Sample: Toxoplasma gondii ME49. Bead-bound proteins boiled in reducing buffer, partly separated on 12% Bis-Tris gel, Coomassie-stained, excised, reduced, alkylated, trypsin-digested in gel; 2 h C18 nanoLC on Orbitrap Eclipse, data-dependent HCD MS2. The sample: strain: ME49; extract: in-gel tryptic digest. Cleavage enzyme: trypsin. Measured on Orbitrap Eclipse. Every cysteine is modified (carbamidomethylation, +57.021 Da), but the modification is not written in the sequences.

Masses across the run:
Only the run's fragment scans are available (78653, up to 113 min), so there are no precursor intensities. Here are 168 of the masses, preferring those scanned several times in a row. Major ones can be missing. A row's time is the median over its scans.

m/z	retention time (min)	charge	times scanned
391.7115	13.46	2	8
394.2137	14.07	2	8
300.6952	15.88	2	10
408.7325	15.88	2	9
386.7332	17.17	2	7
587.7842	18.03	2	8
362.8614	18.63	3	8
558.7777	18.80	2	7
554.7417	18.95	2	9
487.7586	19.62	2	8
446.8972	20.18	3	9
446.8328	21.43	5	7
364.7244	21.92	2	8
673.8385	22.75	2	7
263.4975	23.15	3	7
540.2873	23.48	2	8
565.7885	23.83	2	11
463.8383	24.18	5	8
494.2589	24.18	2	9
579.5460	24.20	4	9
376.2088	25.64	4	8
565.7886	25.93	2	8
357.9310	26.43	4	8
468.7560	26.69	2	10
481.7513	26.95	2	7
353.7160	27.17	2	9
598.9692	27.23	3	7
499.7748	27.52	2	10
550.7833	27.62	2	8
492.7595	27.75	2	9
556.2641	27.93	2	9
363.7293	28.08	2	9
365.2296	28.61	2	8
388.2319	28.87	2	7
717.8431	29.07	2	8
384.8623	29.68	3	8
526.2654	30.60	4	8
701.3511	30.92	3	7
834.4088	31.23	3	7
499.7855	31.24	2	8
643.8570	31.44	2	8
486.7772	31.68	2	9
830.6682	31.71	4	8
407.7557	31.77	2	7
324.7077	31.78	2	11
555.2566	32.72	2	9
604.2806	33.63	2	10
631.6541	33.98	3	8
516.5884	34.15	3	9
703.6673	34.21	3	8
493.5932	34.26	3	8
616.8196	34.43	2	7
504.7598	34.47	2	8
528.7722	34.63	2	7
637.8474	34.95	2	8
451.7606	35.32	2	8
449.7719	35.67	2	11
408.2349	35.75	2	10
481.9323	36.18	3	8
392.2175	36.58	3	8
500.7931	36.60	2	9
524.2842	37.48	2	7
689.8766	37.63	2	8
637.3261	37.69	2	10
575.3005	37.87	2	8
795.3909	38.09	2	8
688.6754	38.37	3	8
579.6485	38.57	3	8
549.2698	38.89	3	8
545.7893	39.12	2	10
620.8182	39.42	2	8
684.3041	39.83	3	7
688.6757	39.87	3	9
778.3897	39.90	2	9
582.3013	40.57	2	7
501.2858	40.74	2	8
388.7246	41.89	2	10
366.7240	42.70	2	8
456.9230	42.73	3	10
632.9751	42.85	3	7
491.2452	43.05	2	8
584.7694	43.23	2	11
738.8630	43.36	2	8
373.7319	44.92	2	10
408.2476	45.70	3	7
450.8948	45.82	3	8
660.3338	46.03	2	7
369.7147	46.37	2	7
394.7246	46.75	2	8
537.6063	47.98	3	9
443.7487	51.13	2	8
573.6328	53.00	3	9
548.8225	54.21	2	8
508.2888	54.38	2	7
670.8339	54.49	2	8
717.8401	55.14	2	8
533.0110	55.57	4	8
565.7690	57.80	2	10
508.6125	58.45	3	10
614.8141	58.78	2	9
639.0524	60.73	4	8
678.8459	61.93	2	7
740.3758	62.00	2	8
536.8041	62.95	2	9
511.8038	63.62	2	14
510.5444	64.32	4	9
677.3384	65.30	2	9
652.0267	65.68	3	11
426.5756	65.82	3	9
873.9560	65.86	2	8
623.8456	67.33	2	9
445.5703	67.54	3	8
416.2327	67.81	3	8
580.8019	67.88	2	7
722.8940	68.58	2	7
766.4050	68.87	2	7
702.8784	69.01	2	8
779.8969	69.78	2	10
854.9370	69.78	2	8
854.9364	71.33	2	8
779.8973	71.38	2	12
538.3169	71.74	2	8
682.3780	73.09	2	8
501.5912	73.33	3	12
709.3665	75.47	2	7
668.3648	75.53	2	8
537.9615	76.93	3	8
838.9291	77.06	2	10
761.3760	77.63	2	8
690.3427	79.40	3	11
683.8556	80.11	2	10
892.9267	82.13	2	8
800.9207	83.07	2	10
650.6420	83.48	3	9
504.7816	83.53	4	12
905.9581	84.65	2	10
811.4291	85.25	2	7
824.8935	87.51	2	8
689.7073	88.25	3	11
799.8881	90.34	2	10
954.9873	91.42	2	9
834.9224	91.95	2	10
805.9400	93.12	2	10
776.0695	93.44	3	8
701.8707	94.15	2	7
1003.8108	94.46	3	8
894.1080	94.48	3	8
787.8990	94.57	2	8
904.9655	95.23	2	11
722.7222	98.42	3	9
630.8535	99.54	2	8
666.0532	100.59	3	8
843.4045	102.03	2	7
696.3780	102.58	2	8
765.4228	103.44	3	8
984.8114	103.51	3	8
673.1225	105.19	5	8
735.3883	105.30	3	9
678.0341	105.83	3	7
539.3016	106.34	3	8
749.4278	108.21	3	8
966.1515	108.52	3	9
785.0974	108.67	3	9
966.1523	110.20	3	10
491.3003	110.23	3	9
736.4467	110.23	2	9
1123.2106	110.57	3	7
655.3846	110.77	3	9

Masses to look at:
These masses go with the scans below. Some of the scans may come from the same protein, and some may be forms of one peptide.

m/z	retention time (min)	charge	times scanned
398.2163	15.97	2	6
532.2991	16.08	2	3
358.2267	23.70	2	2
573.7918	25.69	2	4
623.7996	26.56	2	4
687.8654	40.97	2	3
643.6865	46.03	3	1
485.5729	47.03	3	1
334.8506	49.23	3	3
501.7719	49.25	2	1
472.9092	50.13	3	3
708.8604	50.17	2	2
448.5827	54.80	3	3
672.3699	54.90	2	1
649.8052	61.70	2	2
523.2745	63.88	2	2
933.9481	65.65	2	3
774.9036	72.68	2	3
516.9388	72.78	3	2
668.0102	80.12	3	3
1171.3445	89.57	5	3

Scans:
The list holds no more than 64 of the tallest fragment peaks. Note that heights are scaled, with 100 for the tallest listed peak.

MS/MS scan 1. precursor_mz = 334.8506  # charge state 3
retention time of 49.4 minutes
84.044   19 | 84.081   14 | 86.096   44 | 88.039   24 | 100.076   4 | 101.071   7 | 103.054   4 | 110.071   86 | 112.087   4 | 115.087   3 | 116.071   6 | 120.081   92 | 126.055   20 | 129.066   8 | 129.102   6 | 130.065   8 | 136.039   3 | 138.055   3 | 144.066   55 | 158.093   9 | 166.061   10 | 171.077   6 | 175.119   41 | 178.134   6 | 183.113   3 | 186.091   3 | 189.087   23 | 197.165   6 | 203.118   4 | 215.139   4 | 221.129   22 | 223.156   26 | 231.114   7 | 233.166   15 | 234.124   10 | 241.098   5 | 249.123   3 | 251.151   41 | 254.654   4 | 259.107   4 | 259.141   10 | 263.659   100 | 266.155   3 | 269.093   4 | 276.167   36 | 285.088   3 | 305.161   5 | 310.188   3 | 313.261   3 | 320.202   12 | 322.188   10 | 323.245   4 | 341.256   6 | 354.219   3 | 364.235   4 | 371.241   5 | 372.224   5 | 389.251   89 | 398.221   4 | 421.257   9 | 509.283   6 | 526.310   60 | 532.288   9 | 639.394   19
Explained peaks: y4++ = 263.659, immonium F = 120.081, y3 = 389.251, immonium H = 110.071, y4 = 526.310, immonium L/I = 86.096, int LH = 251.151, y1 = 175.119, y2 = 276.167, int LH-CO = 223.156, a1 = 88.039, a2 = 189.087, int TF-CO = 221.129, y5 = 639.394, y5++ = 320.202, y2-NH3 = 259.141, y1-NH3 = 158.093, int TF-H2O = 231.114, y4-NH3 = 509.283, y3-H2O = 371.241, y3-NH3 = 372.224, int LHL = 364.235, immonium R-NH3 = 112.087, y4-H2O++ = 254.654, int FLH = 398.221, int LT = 215.139, int TF = 249.123
Interpretation: DTFLHLTR (confidence 99%)
From: Small GTPase Rab2, putative (TGME49_312050, A0A125YL14)

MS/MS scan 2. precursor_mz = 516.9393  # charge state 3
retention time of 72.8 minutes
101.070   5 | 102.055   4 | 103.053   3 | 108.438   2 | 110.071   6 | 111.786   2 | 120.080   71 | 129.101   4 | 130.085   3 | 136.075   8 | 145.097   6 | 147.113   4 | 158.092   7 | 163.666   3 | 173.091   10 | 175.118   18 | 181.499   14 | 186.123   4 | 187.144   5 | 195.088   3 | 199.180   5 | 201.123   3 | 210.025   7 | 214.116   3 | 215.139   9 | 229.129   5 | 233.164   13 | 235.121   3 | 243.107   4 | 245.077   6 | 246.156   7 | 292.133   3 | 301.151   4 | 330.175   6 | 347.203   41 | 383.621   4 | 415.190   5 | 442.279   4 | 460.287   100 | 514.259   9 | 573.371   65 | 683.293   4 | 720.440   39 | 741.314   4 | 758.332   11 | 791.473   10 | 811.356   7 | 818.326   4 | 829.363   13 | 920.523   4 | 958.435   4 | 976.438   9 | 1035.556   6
Explained peaks: y4 = 460.287, immonium F = 120.080, y5 = 573.371, y3 = 347.203, y6 = 720.440, y1 = 175.118, b8 = 829.363, b7 = 758.332, y7 = 791.473, b2 = 173.091, b9 = 976.438, int LT = 215.139, b5 = 514.259, b8-H2O = 811.356, y2 = 246.156, y1-NH3 = 158.092, y3-NH3 = 330.175, int DE = 245.077, y9 = 1035.556, a2 = 145.097, b4 = 415.190, immonium Q = 101.070, int LT-CO = 187.144, y2-NH3 = 229.129, y8 = 920.523, b7-NH3 = 741.314, b3 = 301.151, int NV-CO = 186.123, immonium E = 102.055, int QN = 243.107, y4-H2O = 442.279, b9-H2O = 958.435, int NV = 214.116
Interpretation: TAQNVDEAFILTAR (confidence 99%)
From: Small GTPase Rab2, putative (TGME49_312050, A0A125YL14)

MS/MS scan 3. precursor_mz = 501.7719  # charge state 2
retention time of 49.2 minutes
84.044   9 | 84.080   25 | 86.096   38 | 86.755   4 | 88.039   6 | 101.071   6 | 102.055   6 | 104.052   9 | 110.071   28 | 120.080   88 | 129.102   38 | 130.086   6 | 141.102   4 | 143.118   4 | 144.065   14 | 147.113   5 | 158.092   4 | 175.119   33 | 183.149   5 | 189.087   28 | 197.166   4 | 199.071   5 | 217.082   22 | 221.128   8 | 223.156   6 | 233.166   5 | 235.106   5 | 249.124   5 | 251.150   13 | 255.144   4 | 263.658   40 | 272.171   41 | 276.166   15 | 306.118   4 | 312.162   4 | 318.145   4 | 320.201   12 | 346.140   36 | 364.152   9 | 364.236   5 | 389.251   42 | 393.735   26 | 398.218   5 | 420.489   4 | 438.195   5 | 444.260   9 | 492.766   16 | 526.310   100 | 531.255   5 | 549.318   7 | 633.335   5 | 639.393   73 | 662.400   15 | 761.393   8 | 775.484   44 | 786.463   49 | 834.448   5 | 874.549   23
Same neutral mass as scan 1, at another charge and at about the same time. Recurring here: scan 1's y1, y2, y3, y4, y4++, y5 and y5++.
Explained peaks: y4 = 526.310, immonium F = 120.080, y5 = 639.393, y6 = 786.463, y3 = 389.251, y4++ = 263.658, immonium L/I = 86.096, b3-H2O = 346.140, y1 = 175.119, immonium H = 110.071, a2 = 189.087, y6++ = 393.735, b2 = 217.082, parent-H2O++ = 492.766, y2 = 276.166, int LH = 251.150, y5++ = 320.201, y7++ = 444.260, b3 = 364.152, int TF-CO = 221.128, a1 = 88.039, int LH-CO = 223.156, b2-H2O = 199.071, int FLH = 398.218, int LHL = 364.236, int TF = 249.124, y4-NH3++ = 255.144, y1-NH3 = 158.092
Interpretation: DTFLHLTR (confidence 99%)
From: Small GTPase Rab2, putative (TGME49_312050, A0A125YL14)

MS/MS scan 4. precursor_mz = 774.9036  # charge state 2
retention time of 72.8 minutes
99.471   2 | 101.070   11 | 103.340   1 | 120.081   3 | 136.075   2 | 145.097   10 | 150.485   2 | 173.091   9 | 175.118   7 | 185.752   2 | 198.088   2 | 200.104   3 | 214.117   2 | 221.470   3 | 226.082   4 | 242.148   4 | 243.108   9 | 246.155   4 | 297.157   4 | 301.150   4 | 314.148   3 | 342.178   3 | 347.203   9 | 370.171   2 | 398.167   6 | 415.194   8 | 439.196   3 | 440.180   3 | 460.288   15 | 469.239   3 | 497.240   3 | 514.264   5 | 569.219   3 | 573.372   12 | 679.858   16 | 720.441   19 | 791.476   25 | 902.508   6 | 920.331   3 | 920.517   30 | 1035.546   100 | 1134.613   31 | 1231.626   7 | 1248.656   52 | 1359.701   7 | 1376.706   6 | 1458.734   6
The same neutral mass as scan 2, in a different charge state and at about the same time. Recurring here: scan 2's y2, y3, y4, y5, y6, y7, y8 and y9.
Explained peaks: y9 = 1035.546, y11 = 1248.656, y10 = 1134.613, y8 = 920.517, y7 = 791.476, y6 = 720.441, y12-H2O++ = 679.858, y4 = 460.288, y5 = 573.372, immonium Q = 101.070, a2 = 145.097, b2 = 173.091, y3 = 347.203, int QN = 243.108, b4 = 415.194, y11-NH3 = 1231.626, y12-NH3 = 1359.701, y1 = 175.118, y8-H2O = 902.508, b4-NH3 = 398.167, y12 = 1376.706, b5 = 514.264, y2 = 246.155, b3 = 301.150, int QNV = 342.178, int AQ = 200.104, b5-NH3 = 497.240, immonium F = 120.081, int AQN = 314.148, int NV = 214.117
Interpretation: TAQNVDEAFILTAR (confidence 99%)
From: Small GTPase Rab2, putative (TGME49_312050, A0A125YL14)

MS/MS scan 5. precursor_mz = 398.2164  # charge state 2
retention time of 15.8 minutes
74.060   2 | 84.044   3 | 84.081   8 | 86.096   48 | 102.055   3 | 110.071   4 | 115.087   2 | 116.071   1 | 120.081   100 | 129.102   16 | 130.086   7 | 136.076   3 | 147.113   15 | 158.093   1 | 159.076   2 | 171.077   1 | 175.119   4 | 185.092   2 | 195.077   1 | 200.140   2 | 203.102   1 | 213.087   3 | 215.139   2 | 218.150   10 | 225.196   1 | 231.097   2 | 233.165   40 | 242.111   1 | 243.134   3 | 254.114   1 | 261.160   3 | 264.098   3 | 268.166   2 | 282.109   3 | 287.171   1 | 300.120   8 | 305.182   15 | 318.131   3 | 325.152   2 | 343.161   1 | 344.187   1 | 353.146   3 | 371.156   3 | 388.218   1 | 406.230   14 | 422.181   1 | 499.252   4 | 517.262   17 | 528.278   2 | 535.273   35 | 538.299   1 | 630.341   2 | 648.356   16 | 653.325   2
Explained peaks: immonium F = 120.081, immonium L/I = 86.096, a2 = 233.165, y5 = 535.273, y5-H2O = 517.262, y6 = 648.356, y1-H2O = 129.102, y1 = 147.113, y3 = 305.182, y4 = 406.230, y2 = 218.150, immonium K-NH3 = 84.081, int ETS-H2O = 300.120, y1-NH3 = 130.086, b2 = 261.160, int IE = 243.134, int ETS = 318.131, immonium E-H2O = 84.044, immonium E = 102.055, int ET-H2O = 213.087, int ET = 231.097, int SA = 159.076, int IE-CO = 215.139, y6-H2O = 630.341, immonium T = 74.060, y2-H2O = 200.140, y3-H2O = 287.171, y4-H2O = 388.218, int ET-CO = 203.102
Interpretation: FIETSAK (confidence 50%) / FLETSAK (confidence 50%)
Mass alone cannot separate the I and L versions.
From: Small GTPase Rab2, putative (TGME49_312050, A0A125YL14)

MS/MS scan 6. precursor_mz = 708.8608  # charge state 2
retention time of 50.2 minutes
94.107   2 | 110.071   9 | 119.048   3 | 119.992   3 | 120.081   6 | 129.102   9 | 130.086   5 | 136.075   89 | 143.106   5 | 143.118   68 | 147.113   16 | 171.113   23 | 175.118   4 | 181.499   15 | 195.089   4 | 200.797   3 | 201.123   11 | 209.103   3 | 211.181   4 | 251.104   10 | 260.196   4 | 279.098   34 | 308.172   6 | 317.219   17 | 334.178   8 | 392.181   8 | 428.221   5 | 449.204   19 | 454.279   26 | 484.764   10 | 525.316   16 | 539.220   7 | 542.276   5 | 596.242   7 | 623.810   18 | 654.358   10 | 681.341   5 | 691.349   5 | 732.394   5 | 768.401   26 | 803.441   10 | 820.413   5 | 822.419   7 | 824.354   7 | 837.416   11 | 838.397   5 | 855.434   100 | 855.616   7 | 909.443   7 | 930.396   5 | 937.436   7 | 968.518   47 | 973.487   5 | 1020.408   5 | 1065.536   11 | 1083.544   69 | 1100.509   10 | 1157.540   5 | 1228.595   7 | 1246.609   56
Explained peaks: y8 = 855.434, immonium Y = 136.075, y10 = 1083.544, a2 = 143.118, y11 = 1246.609, y9 = 968.518, int YD = 279.098, y7 = 768.401, y4 = 454.279, b2 = 171.113, b4 = 449.204, y11++ = 623.810, y3 = 317.219, y5 = 525.316, y1 = 147.113, int LS = 201.123, y10-H2O = 1065.536, y8-H2O = 837.416, y9++ = 484.764, y6 = 654.358, int YD-CO = 251.104, b10 = 1100.509, immonium H = 110.071, y1-H2O = 129.102, b3 = 334.178, int IYD = 392.181, y11-H2O = 1228.595, int HGI = 308.172, y8++ = 428.221, y1-NH3 = 130.086, y10++ = 542.276, int HG = 195.089, y2 = 260.196, int AH = 209.103
Interpretation: GIYDLSNEAHGIK (confidence 99%)
From: Small GTPase Rab2, putative (TGME49_312050, A0A125YL14)

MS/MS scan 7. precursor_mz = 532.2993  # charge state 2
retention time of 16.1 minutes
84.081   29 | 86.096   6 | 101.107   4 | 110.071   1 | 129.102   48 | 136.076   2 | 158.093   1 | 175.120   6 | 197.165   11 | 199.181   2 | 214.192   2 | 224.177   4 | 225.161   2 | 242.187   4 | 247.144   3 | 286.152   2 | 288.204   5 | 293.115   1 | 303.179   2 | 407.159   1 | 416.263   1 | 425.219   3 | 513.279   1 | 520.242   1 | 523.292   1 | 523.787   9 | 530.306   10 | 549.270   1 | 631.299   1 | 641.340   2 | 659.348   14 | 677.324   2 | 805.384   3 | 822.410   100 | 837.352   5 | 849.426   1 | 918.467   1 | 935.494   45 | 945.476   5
Explained peaks: y6 = 822.410, y7 = 935.494, immonium K-NH3 = 84.081, y5 = 659.348, y4 = 530.306, parent-NH3++ = 523.787, y1 = 175.120, immonium L/I = 86.096, b2 = 242.187, a1 = 101.107, b2-H2O = 224.177, y6-NH3 = 805.384, immonium Y = 136.076, a2 = 214.192, b2-NH3 = 225.161, y2 = 303.179, y2-NH3 = 286.152, y5-H2O = 641.340, y4-NH3 = 513.279, parent-H2O++ = 523.292, int YEN = 407.159, y3 = 416.263, y1-NH3 = 158.093, y7-NH3 = 918.467, int YE = 293.115, int IYEN = 520.242
Interpretation: KIYENIQR (confidence 99%)
From: Small GTPase Rab2, putative (TGME49_312050, A0A125YL14)

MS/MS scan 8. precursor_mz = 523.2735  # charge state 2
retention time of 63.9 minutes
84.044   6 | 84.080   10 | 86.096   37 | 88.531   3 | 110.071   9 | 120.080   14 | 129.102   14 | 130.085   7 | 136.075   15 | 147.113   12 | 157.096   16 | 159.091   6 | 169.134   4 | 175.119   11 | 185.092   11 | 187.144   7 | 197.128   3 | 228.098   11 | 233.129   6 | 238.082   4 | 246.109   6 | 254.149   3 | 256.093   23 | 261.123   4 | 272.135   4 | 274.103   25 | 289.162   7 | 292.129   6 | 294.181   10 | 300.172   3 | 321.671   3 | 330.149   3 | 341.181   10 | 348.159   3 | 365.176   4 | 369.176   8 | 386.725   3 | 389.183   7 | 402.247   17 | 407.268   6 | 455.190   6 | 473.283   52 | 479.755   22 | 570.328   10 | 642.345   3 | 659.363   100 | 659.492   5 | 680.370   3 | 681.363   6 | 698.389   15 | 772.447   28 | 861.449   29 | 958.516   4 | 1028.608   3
Explained peaks: immonium L/I = 86.096, y6 = 861.449, y7++ = 479.755, a2 = 157.096, immonium Y = 136.075, y5 = 698.389, immonium F = 120.080, y1-H2O = 129.102, y1 = 147.113, b2 = 185.092, immonium K-NH3 = 84.080, y5-NH3++ = 341.181, y2 = 294.181, y4 = 570.328, y1-NH3 = 130.085, int PYQ = 389.183, int YQY = 455.190, y5-NH3 = 681.363, y3 = 407.268, immonium Q-NH3 = 84.044, b3 = 348.159
Interpretation: SPYQYLFK (confidence 99%)
From: Small GTPase Rab2, putative (TGME49_312050, A0A125YL14)
Probable second peptide in the scan: DGTLWAINR, 2+, precursor 523.28. Ions: y1 = 175.119, b3 = 274.103, y2 = 289.162, y3 = 402.247, y4 = 473.283, y5 = 659.363, y6 = 772.447

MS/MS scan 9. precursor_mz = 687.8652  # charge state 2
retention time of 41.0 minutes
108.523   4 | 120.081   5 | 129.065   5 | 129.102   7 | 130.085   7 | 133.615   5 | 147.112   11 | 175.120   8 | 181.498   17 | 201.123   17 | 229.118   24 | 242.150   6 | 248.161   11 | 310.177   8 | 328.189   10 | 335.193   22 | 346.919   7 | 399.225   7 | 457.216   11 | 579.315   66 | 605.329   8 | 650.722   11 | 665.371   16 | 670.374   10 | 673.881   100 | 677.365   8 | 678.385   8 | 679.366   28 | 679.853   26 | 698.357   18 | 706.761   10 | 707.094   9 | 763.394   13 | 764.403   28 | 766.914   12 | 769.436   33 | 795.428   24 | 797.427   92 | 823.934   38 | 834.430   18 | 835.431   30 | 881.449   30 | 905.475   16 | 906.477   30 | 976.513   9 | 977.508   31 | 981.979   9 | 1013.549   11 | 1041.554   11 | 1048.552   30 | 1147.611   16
Explained peaks: b2 = 229.118, y10 = 834.430, a2 = 201.123, y11 = 905.475, y9 = 763.394, y1 = 147.112, b3 = 328.189, y12 = 976.513, y7 = 605.329, b3-H2O = 310.177, b4 = 399.225, y1-NH3 = 130.085, y1-H2O = 129.102
Interpretation: EVVAAAASAASSAAAK (confidence 90%)
From: Phospholipase/carboxylesterase (TGME49_254690, S8FDB7)

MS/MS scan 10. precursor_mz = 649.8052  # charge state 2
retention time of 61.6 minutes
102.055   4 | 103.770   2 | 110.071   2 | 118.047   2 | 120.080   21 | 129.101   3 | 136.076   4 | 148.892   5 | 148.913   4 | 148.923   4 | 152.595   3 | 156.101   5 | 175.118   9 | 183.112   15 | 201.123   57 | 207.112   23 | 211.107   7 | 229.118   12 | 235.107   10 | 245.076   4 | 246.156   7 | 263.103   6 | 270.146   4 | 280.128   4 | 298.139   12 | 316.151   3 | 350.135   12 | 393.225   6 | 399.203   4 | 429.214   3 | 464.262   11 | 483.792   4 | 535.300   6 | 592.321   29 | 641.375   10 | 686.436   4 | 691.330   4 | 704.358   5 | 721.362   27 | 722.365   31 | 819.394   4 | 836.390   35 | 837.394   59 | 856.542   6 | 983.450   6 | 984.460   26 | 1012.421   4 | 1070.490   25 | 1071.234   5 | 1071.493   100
Explained peaks: a2 = 201.123, y8 = 836.390, y6 = 592.321, y7 = 721.362, y10 = 1070.490, int SF-CO = 207.112, immonium F = 120.080, b3-H2O = 298.139, int SFD = 350.135, b2 = 229.118, y4 = 464.262, int SF = 235.107, y1 = 175.118, y2 = 246.156, b2-H2O = 211.107, y9 = 983.450, y3 = 393.225, int FD = 263.103, y5 = 535.300, int DE = 245.076, a1 = 102.055, b3 = 316.151
Interpretation: EVSFDEGAAFAR (confidence 99%)
From: Small GTPase Rab2, putative (TGME49_312050, A0A125YL14)

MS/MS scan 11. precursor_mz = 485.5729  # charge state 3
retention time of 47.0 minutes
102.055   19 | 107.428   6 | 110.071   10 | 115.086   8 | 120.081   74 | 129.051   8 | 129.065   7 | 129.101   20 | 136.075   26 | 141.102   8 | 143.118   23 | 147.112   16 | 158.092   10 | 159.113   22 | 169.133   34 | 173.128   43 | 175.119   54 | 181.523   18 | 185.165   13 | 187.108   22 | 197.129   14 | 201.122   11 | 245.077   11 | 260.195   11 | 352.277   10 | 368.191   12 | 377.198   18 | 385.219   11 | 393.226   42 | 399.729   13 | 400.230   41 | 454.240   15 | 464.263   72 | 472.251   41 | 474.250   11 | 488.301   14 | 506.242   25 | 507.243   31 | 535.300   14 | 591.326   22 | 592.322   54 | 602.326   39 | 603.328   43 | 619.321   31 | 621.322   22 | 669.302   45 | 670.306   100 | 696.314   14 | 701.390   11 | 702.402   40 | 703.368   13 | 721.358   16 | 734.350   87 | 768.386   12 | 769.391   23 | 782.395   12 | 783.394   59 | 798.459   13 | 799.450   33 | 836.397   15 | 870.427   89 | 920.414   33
Against scan 10, the neutral mass is about 156.10 Da heavier. Recurring here: that scan's y1, y3, y4, y5, y6, y7 and y8. Shifted by that mass: that scan's b2 to 385.219 (b3 here), b3 to 472.251 (b4 here).
Explained peaks: b6 = 734.350, immonium F = 120.081, y4 = 464.263, y6 = 592.322, y1 = 175.119, y3 = 393.226, b4 = 472.251, b8 = 920.414, b5 = 619.321, a5 = 591.326, immonium E = 102.055, y7 = 721.358, b4-H2O = 454.240, y8 = 836.397, y5 = 535.300, b3-NH3 = 368.191, b3 = 385.219, y1-NH3 = 158.092
Interpretation: REVSFDEGAAFAR (confidence 99%)
From: Small GTPase Rab2, putative (TGME49_312050, A0A125YL14)

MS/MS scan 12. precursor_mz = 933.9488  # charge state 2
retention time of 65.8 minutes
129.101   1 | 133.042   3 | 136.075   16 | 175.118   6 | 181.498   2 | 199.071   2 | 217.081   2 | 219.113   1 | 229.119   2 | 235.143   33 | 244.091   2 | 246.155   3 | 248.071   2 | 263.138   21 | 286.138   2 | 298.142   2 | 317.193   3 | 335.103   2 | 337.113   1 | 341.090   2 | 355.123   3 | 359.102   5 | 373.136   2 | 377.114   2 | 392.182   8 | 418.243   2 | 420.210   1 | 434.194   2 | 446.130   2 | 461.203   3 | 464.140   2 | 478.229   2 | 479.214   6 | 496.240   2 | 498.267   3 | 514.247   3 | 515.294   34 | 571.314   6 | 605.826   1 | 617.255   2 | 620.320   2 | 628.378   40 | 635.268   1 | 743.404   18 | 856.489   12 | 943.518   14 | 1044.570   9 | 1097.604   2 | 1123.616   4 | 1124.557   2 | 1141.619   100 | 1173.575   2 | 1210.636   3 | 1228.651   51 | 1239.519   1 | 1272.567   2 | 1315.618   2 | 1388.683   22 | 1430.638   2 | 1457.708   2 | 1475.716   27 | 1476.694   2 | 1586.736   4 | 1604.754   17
Explained peaks: y11 = 1141.619, y12 = 1228.651, y6 = 628.378, y5 = 515.294, a2 = 235.143, y14 = 1475.716, y13 = 1388.683, b2 = 263.138, y7 = 743.404, y15 = 1604.754, immonium Y = 136.075, y9 = 943.518, y8 = 856.489, y10 = 1044.570, b3 = 392.182, y11++ = 571.314, b4 = 479.214, y1 = 175.118, int ESC-H2O = 359.102, y15-H2O = 1586.736, y11-H2O = 1123.616, y2 = 246.155, int PTSLD = 514.247, immonium C(cam) = 133.042, y5-NH3 = 498.267, y3 = 317.193, b4-H2O = 461.203, y12-H2O = 1210.636, int VE = 229.119, int SC = 248.071, int ES-H2O = 199.071, int ESC = 377.114, int SPT = 286.138, int ES = 217.081, y14-H2O = 1457.708, y4 = 418.243, int SCS = 335.103, y12-H2O++ = 605.826, b11 = 1239.519
Interpretation: YVESCSPTSLDLPTAAR (confidence 99%)
From: Phospholipase/carboxylesterase (TGME49_254690, S8FDB7)

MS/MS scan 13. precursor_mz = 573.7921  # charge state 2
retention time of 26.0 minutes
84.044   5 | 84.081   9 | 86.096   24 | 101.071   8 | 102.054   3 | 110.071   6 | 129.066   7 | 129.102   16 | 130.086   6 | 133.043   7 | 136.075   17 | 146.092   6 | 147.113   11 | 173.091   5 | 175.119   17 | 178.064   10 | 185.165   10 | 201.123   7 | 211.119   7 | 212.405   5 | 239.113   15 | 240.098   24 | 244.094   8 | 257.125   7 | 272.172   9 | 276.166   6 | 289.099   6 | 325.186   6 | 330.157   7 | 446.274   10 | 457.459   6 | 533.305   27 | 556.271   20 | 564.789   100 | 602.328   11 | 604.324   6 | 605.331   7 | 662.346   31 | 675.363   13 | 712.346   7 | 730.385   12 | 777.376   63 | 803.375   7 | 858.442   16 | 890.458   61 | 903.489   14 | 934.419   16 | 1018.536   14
Explained peaks: parent-H2O++ = 564.789, y7 = 777.376, y8 = 890.458, y6 = 662.346, y5 = 533.305, immonium L/I = 86.096, b2-NH3 = 240.098, y1 = 175.119, b2-H2O = 239.113, y4 = 446.274, a1 = 101.071, b2 = 257.125, y2 = 276.166, immonium E-H2O = 84.044, immonium E = 102.054
Interpretation: QQIDESGLTR (confidence 99%)
From: Phospholipase/carboxylesterase (TGME49_254690, S8FDB7)

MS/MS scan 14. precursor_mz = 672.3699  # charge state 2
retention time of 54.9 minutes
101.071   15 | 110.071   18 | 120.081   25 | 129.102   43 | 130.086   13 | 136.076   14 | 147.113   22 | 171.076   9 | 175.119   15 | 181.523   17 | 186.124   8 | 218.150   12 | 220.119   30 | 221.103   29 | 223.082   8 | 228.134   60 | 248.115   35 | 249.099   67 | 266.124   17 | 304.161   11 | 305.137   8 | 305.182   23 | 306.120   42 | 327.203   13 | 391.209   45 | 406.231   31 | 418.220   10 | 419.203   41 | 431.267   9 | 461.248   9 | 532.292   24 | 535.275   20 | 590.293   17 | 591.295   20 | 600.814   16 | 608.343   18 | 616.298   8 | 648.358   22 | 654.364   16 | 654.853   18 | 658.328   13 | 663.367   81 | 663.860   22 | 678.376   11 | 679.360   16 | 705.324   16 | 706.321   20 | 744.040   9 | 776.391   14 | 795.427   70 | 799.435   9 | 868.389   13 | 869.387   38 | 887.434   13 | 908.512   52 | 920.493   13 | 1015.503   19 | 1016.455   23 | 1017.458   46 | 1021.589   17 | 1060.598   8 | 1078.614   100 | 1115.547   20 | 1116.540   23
Explained peaks: y10 = 1078.614, parent-H2O++ = 663.367, y7 = 795.427, b2-NH3 = 249.099, y8 = 908.512, y1-H2O = 129.102, b3-NH3 = 306.120, b4-NH3 = 419.203, b2-H2O = 248.115, y4 = 406.231, immonium F = 120.081, b5-NH3 = 532.292, y3 = 305.182, y6 = 648.358, parent-NH3++ = 663.860, y1 = 147.113, y5 = 535.275, y11++ = 608.343, immonium H = 110.071, b2 = 266.124, y9 = 1021.589, b6-NH3 = 679.360, a1 = 101.071, b8-H2O = 920.493, y1-NH3 = 130.086, y2 = 218.150, b6-H2O = 678.376, b4-H2O = 418.220, int GLIF = 431.267, b8-NH3++ = 461.248, b3-H2O = 305.137, y10-H2O = 1060.598
Interpretation: QHGLIFLETSAK (confidence 99%)
From: Small GTPase Rab2, putative (TGME49_312050, A0A125YL14)

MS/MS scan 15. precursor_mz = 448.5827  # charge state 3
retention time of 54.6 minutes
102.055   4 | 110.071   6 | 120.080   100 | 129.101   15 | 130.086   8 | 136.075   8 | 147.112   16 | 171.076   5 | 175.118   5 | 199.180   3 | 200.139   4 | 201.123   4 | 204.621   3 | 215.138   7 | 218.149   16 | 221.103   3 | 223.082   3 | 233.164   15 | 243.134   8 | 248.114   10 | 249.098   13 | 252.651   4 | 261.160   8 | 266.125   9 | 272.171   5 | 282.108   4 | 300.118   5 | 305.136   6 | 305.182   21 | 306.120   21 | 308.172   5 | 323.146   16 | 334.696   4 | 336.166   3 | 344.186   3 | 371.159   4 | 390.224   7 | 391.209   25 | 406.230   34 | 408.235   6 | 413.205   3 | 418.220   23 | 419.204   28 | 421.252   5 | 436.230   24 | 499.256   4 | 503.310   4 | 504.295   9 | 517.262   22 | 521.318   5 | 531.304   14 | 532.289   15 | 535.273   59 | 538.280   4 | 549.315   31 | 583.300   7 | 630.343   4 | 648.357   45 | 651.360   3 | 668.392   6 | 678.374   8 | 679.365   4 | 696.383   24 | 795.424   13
Same neutral mass as scan 14, at another charge and at about the same time. Shared peaks include that scan's b2, y1, y2, y3, y4, y5, y6 and y7.
Explained peaks: immonium F = 120.080, y5 = 535.273, y6 = 648.357, y4 = 406.230, b5 = 549.315, b4-NH3 = 419.204, b4 = 436.230, b6 = 696.383, b4-H2O = 418.220, y5-H2O = 517.262, y3 = 305.182, b3-NH3 = 306.120, b3 = 323.146, y2 = 218.149, y1 = 147.112, b5-NH3 = 532.289, int IF-CO = 233.164, y1-H2O = 129.101, b5-H2O = 531.304, y7 = 795.424, b2-NH3 = 249.098, b2-H2O = 248.114, b2 = 266.125, b6-H2O = 678.374, y1-NH3 = 130.086, int LE = 243.134, int IF = 261.160, int LE-CO = 215.138, b3-H2O = 305.136, immonium H = 110.071, a6 = 668.392, a4 = 408.235, a5 = 521.318, int HGL = 308.172, int HGLI = 421.252, immonium E = 102.055, y6-H2O = 630.343, y2-H2O = 200.139, y2-NH3 = 201.123
Interpretation: QHGLIFLETSAK (confidence 99%)
From: Small GTPase Rab2, putative (TGME49_312050, A0A125YL14)

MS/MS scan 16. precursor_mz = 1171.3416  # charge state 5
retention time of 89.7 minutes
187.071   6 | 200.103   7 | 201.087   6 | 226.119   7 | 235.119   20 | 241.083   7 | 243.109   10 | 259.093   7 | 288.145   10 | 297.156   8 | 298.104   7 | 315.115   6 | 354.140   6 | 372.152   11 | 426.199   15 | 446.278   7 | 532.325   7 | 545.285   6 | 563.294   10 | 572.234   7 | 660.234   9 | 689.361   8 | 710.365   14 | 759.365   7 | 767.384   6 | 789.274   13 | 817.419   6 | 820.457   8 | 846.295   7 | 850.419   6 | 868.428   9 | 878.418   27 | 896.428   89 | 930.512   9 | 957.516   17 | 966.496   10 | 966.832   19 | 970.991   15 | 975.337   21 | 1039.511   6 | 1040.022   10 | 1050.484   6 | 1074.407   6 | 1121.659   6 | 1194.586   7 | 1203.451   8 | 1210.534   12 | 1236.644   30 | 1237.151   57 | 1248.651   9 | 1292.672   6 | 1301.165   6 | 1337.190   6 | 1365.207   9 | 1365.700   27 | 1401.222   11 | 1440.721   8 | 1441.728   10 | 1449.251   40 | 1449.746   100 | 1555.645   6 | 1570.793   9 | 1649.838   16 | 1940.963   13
Explained peaks: -
Interpretation: unknown

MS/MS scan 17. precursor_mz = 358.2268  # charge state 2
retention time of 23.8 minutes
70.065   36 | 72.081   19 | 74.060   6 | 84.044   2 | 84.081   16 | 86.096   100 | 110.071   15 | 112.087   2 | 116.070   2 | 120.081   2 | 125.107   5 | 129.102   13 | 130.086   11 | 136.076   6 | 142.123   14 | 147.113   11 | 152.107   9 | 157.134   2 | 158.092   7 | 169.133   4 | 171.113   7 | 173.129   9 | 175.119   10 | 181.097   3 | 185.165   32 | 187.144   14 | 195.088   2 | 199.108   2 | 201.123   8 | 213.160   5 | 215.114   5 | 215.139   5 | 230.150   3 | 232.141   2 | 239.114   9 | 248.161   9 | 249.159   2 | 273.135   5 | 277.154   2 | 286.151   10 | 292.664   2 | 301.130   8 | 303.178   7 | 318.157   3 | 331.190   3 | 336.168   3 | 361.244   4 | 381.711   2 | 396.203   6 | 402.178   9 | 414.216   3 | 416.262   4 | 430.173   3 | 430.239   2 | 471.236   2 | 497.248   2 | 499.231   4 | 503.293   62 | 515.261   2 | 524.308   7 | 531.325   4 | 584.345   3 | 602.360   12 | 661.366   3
Explained peaks: immonium L/I = 86.096, y5 = 503.293, a2 = 185.165, immonium V = 72.081, y6 = 602.360, y3-NH3 = 286.151, y1 = 175.119, int SI-CO = 173.129, int SI = 201.123, y3 = 303.178, y1-NH3 = 158.092, y2-NH3 = 215.114, b2 = 213.160, y4 = 416.262, immonium R-NH3 = 112.087, y2 = 232.141
Interpretation: LVSIAGR (confidence 98%)
From: Small GTPase Rab2, putative (TGME49_312050, A0A125YL14)

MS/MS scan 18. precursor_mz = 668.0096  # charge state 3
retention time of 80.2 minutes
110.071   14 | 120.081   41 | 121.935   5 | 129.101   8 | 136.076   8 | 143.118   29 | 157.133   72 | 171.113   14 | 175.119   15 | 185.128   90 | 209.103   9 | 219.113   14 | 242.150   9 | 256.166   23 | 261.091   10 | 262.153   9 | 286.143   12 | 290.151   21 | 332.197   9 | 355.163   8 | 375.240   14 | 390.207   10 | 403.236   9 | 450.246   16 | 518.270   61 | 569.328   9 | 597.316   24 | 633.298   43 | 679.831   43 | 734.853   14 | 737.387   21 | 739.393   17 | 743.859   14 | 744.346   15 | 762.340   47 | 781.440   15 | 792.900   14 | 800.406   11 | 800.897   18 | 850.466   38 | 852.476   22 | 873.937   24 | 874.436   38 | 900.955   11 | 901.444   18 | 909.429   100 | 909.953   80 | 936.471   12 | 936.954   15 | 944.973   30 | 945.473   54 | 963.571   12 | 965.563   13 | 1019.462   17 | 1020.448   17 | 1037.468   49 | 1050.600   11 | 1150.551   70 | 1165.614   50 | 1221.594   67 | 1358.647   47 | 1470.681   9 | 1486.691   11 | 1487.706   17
Explained peaks: b2 = 185.128, a2 = 157.133, y9 = 1150.551, y10 = 1221.594, y4 = 518.270, y16++ iso1 = 945.473, y8 = 1037.468, y6 = 762.340, y11 = 1358.647, y11++ = 679.831, y5 = 633.298, immonium F = 120.081, y14++ iso1 = 874.436, y16++ = 944.973, y14++ = 873.937, b3 = 256.166, b8 = 852.476, int AAF = 290.151, y8-NH3 = 1020.448, y12 iso1 = 1487.706, y8-H2O = 1019.462, int IQHA = 450.246, b7 = 781.440, y1 = 175.119, a4 = 375.240, int AF = 219.113, y12++ = 743.859, y12-H2O++ = 734.853, immonium H = 110.071, b9 = 965.563, y16-NH3++ = 936.471, y12 = 1486.691, y13++ = 800.406, y3 = 390.207, y2 = 262.153, int HA = 209.103, int AFI = 332.197, b4 = 403.236, int IQ = 242.150
Interpretation: IAAFIQHALQFEDQQSR (confidence 99%)
From: Phospholipase/carboxylesterase (TGME49_254690, S8FDB7)

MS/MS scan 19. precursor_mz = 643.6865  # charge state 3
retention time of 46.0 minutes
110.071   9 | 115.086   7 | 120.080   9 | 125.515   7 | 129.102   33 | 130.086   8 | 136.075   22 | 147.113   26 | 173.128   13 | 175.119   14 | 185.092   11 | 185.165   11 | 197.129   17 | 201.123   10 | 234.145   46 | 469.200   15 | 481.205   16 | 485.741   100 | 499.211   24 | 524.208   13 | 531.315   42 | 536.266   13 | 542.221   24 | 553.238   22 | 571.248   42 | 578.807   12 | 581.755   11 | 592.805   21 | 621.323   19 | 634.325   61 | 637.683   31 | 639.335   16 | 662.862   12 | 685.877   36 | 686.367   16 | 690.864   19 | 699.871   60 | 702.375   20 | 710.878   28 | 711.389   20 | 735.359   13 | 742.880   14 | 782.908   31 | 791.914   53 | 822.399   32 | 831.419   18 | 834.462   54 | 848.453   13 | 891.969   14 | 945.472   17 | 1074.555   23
Explained peaks: b9++ = 485.741, b12-H2O++ = 634.325, b13++ = 699.871, b15++ = 791.914, y2 = 234.145, y5 = 531.315, y1-H2O = 129.102, parent-H2O+++ = 637.683, b15-H2O++ = 782.908, y1 = 147.113, b11++ = 592.805, b13-H2O++ = 690.864, b17++ = 891.969, b10++ = 536.266, b16++ = 848.453, int SI-CO = 173.128, int PS = 185.092, int SI = 201.123, y1-NH3 = 130.086
Interpretation: RRPSSSPSDTLTIPSISK (confidence 90%)
From: Phospholipase/carboxylesterase (TGME49_254690, S8FDB7)

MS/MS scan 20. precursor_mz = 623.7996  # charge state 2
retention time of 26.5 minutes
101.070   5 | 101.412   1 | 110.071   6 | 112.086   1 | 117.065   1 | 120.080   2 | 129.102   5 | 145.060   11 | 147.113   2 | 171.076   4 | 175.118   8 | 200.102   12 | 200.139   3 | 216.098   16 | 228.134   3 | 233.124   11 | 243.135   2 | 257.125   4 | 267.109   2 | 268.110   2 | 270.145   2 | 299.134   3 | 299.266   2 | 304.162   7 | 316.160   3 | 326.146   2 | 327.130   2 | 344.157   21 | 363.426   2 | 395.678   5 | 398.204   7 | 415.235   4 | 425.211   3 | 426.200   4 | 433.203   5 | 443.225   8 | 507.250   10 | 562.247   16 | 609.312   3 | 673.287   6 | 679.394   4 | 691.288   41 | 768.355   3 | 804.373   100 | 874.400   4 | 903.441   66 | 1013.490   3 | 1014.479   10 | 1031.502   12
Explained peaks: y6 = 804.373, y7 = 903.441, y5 = 691.288, b4 = 344.157, b3 = 216.098, y4 = 562.247, int AQ = 200.102, y8 = 1031.502, b2 = 145.060, y8-NH3 = 1014.479, y8-H2O++ = 507.250, y1 = 175.118, b5 = 443.225, y2 = 304.162, y3 = 433.203, immonium Q = 101.070, b5-NH3 = 426.200, int GAQ = 257.125, int QV-CO = 200.139, int QV = 228.134, y8-H2O = 1013.490, a4 = 316.160, b5-H2O = 425.211, b4-H2O = 326.146, b4-NH3 = 327.130, int LE = 243.135, a2 = 117.065, immonium R-NH3 = 112.086
Interpretation: SGAQVLEEEER (confidence 99%)
From: Phospholipase/carboxylesterase (TGME49_254690, S8FDB7)

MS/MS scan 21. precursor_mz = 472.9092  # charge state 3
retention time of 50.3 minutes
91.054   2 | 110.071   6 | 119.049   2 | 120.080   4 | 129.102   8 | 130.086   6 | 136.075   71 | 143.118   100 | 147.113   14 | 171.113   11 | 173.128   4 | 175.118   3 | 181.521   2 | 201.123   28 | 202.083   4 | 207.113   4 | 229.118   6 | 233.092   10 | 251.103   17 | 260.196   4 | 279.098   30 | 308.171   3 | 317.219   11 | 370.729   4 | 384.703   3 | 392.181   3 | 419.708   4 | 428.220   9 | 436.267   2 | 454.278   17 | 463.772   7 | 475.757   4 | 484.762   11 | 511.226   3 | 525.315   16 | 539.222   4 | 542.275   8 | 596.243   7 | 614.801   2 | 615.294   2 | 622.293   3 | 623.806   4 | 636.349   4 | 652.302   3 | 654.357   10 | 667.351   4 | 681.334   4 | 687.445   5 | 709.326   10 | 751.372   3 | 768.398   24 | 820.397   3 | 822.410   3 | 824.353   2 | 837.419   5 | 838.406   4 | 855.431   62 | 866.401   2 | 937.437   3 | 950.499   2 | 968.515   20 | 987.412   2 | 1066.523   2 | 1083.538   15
The same neutral mass as scan 6, in a different charge state and at about the same time. Shared peaks include scan 6's y7, y8, y8++, y9, y9++, y10, y10++ and y11++.
Explained peaks: a2 = 143.118, immonium Y = 136.075, y8 = 855.431, int YD = 279.098, int LS = 201.123, y7 = 768.398, y9 = 968.515, y4 = 454.278, int YD-CO = 251.103, y5 = 525.315, y10 = 1083.538, y1 = 147.113, y3 = 317.219, b2 = 171.113, y9++ = 484.762, y6 = 654.357, y8++ = 428.220, y1-H2O = 129.102, y10++ = 542.275, y1-NH3 = 130.086, int DL = 229.118, immonium H = 110.071, y8-H2O = 837.419, y8-NH3 = 838.406, y8-NH3++ = 419.708, int LS-CO = 173.128, y11++ = 623.806, y6-H2O = 636.349, y9-H2O++ = 475.757, y2 = 260.196, int SN = 202.083, int IYD = 392.181, y7++ = 384.703, int HGI = 308.171, y7-NH3 = 751.372, y10-NH3 = 1066.523, y11-NH3++ = 615.294, y4-H2O = 436.267, y9-H2O = 950.499, y11-H2O++ = 614.801
Interpretation: GIYDLSNEAHGIK (confidence 99%)
From: Small GTPase Rab2, putative (TGME49_312050, A0A125YL14)

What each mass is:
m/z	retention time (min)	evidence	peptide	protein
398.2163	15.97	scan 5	FIETSAK (I or L uncertain)	Small GTPase Rab2, putative (A0A125YL14)
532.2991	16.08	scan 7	KIYENIQR	Small GTPase Rab2, putative (A0A125YL14)
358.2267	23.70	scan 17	LVSIAGR	Small GTPase Rab2, putative (A0A125YL14)
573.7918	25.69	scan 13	QQIDESGLTR	Phospholipase/carboxylesterase (S8FDB7)
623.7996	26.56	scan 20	SGAQVLEEEER	Phospholipase/carboxylesterase (S8FDB7)
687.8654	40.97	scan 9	EVVAAAASAASSAAAK	Phospholipase/carboxylesterase (S8FDB7)
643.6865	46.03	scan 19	RRPSSSPSDTLTIPSISK	Phospholipase/carboxylesterase (S8FDB7)
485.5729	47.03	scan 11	REVSFDEGAAFAR	Small GTPase Rab2, putative (A0A125YL14)
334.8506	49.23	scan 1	DTFLHLTR	Small GTPase Rab2, putative (A0A125YL14)
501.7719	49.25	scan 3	DTFLHLTR	Small GTPase Rab2, putative (A0A125YL14)
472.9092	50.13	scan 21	GIYDLSNEAHGIK	Small GTPase Rab2, putative (A0A125YL14)
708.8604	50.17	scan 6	GIYDLSNEAHGIK	Small GTPase Rab2, putative (A0A125YL14)
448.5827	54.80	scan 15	QHGLIFLETSAK	Small GTPase Rab2, putative (A0A125YL14)
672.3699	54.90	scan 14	QHGLIFLETSAK	Small GTPase Rab2, putative (A0A125YL14)
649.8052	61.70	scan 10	EVSFDEGAAFAR	Small GTPase Rab2, putative (A0A125YL14)
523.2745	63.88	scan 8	SPYQYLFK	Small GTPase Rab2, putative (A0A125YL14)
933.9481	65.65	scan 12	YVESCSPTSLDLPTAAR	Phospholipase/carboxylesterase (S8FDB7)
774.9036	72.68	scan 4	TAQNVDEAFILTAR	Small GTPase Rab2, putative (A0A125YL14)
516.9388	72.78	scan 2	TAQNVDEAFILTAR	Small GTPase Rab2, putative (A0A125YL14)
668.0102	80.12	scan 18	IAAFIQHALQFEDQQSR	Phospholipase/carboxylesterase (S8FDB7)
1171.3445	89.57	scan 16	not assigned	-

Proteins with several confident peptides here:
- Scans 1, 2, 3, 4, 5, 6, 7, 8, 10, 11, 14, 15, 17 and 21: 10 peptides of Small GTPase Rab2, putative (TGME49_312050, A0A125YL14). These scans cover residues 2-9, 48-54, 93-100 and 127-186 of its 214 residues.
- Scans 9, 12, 13, 18, 19 and 20: 6 peptides of Phospholipase/carboxylesterase (TGME49_254690, S8FDB7). These scans cover residues 315-370, 412-428 and 432-447 of its 497 residues.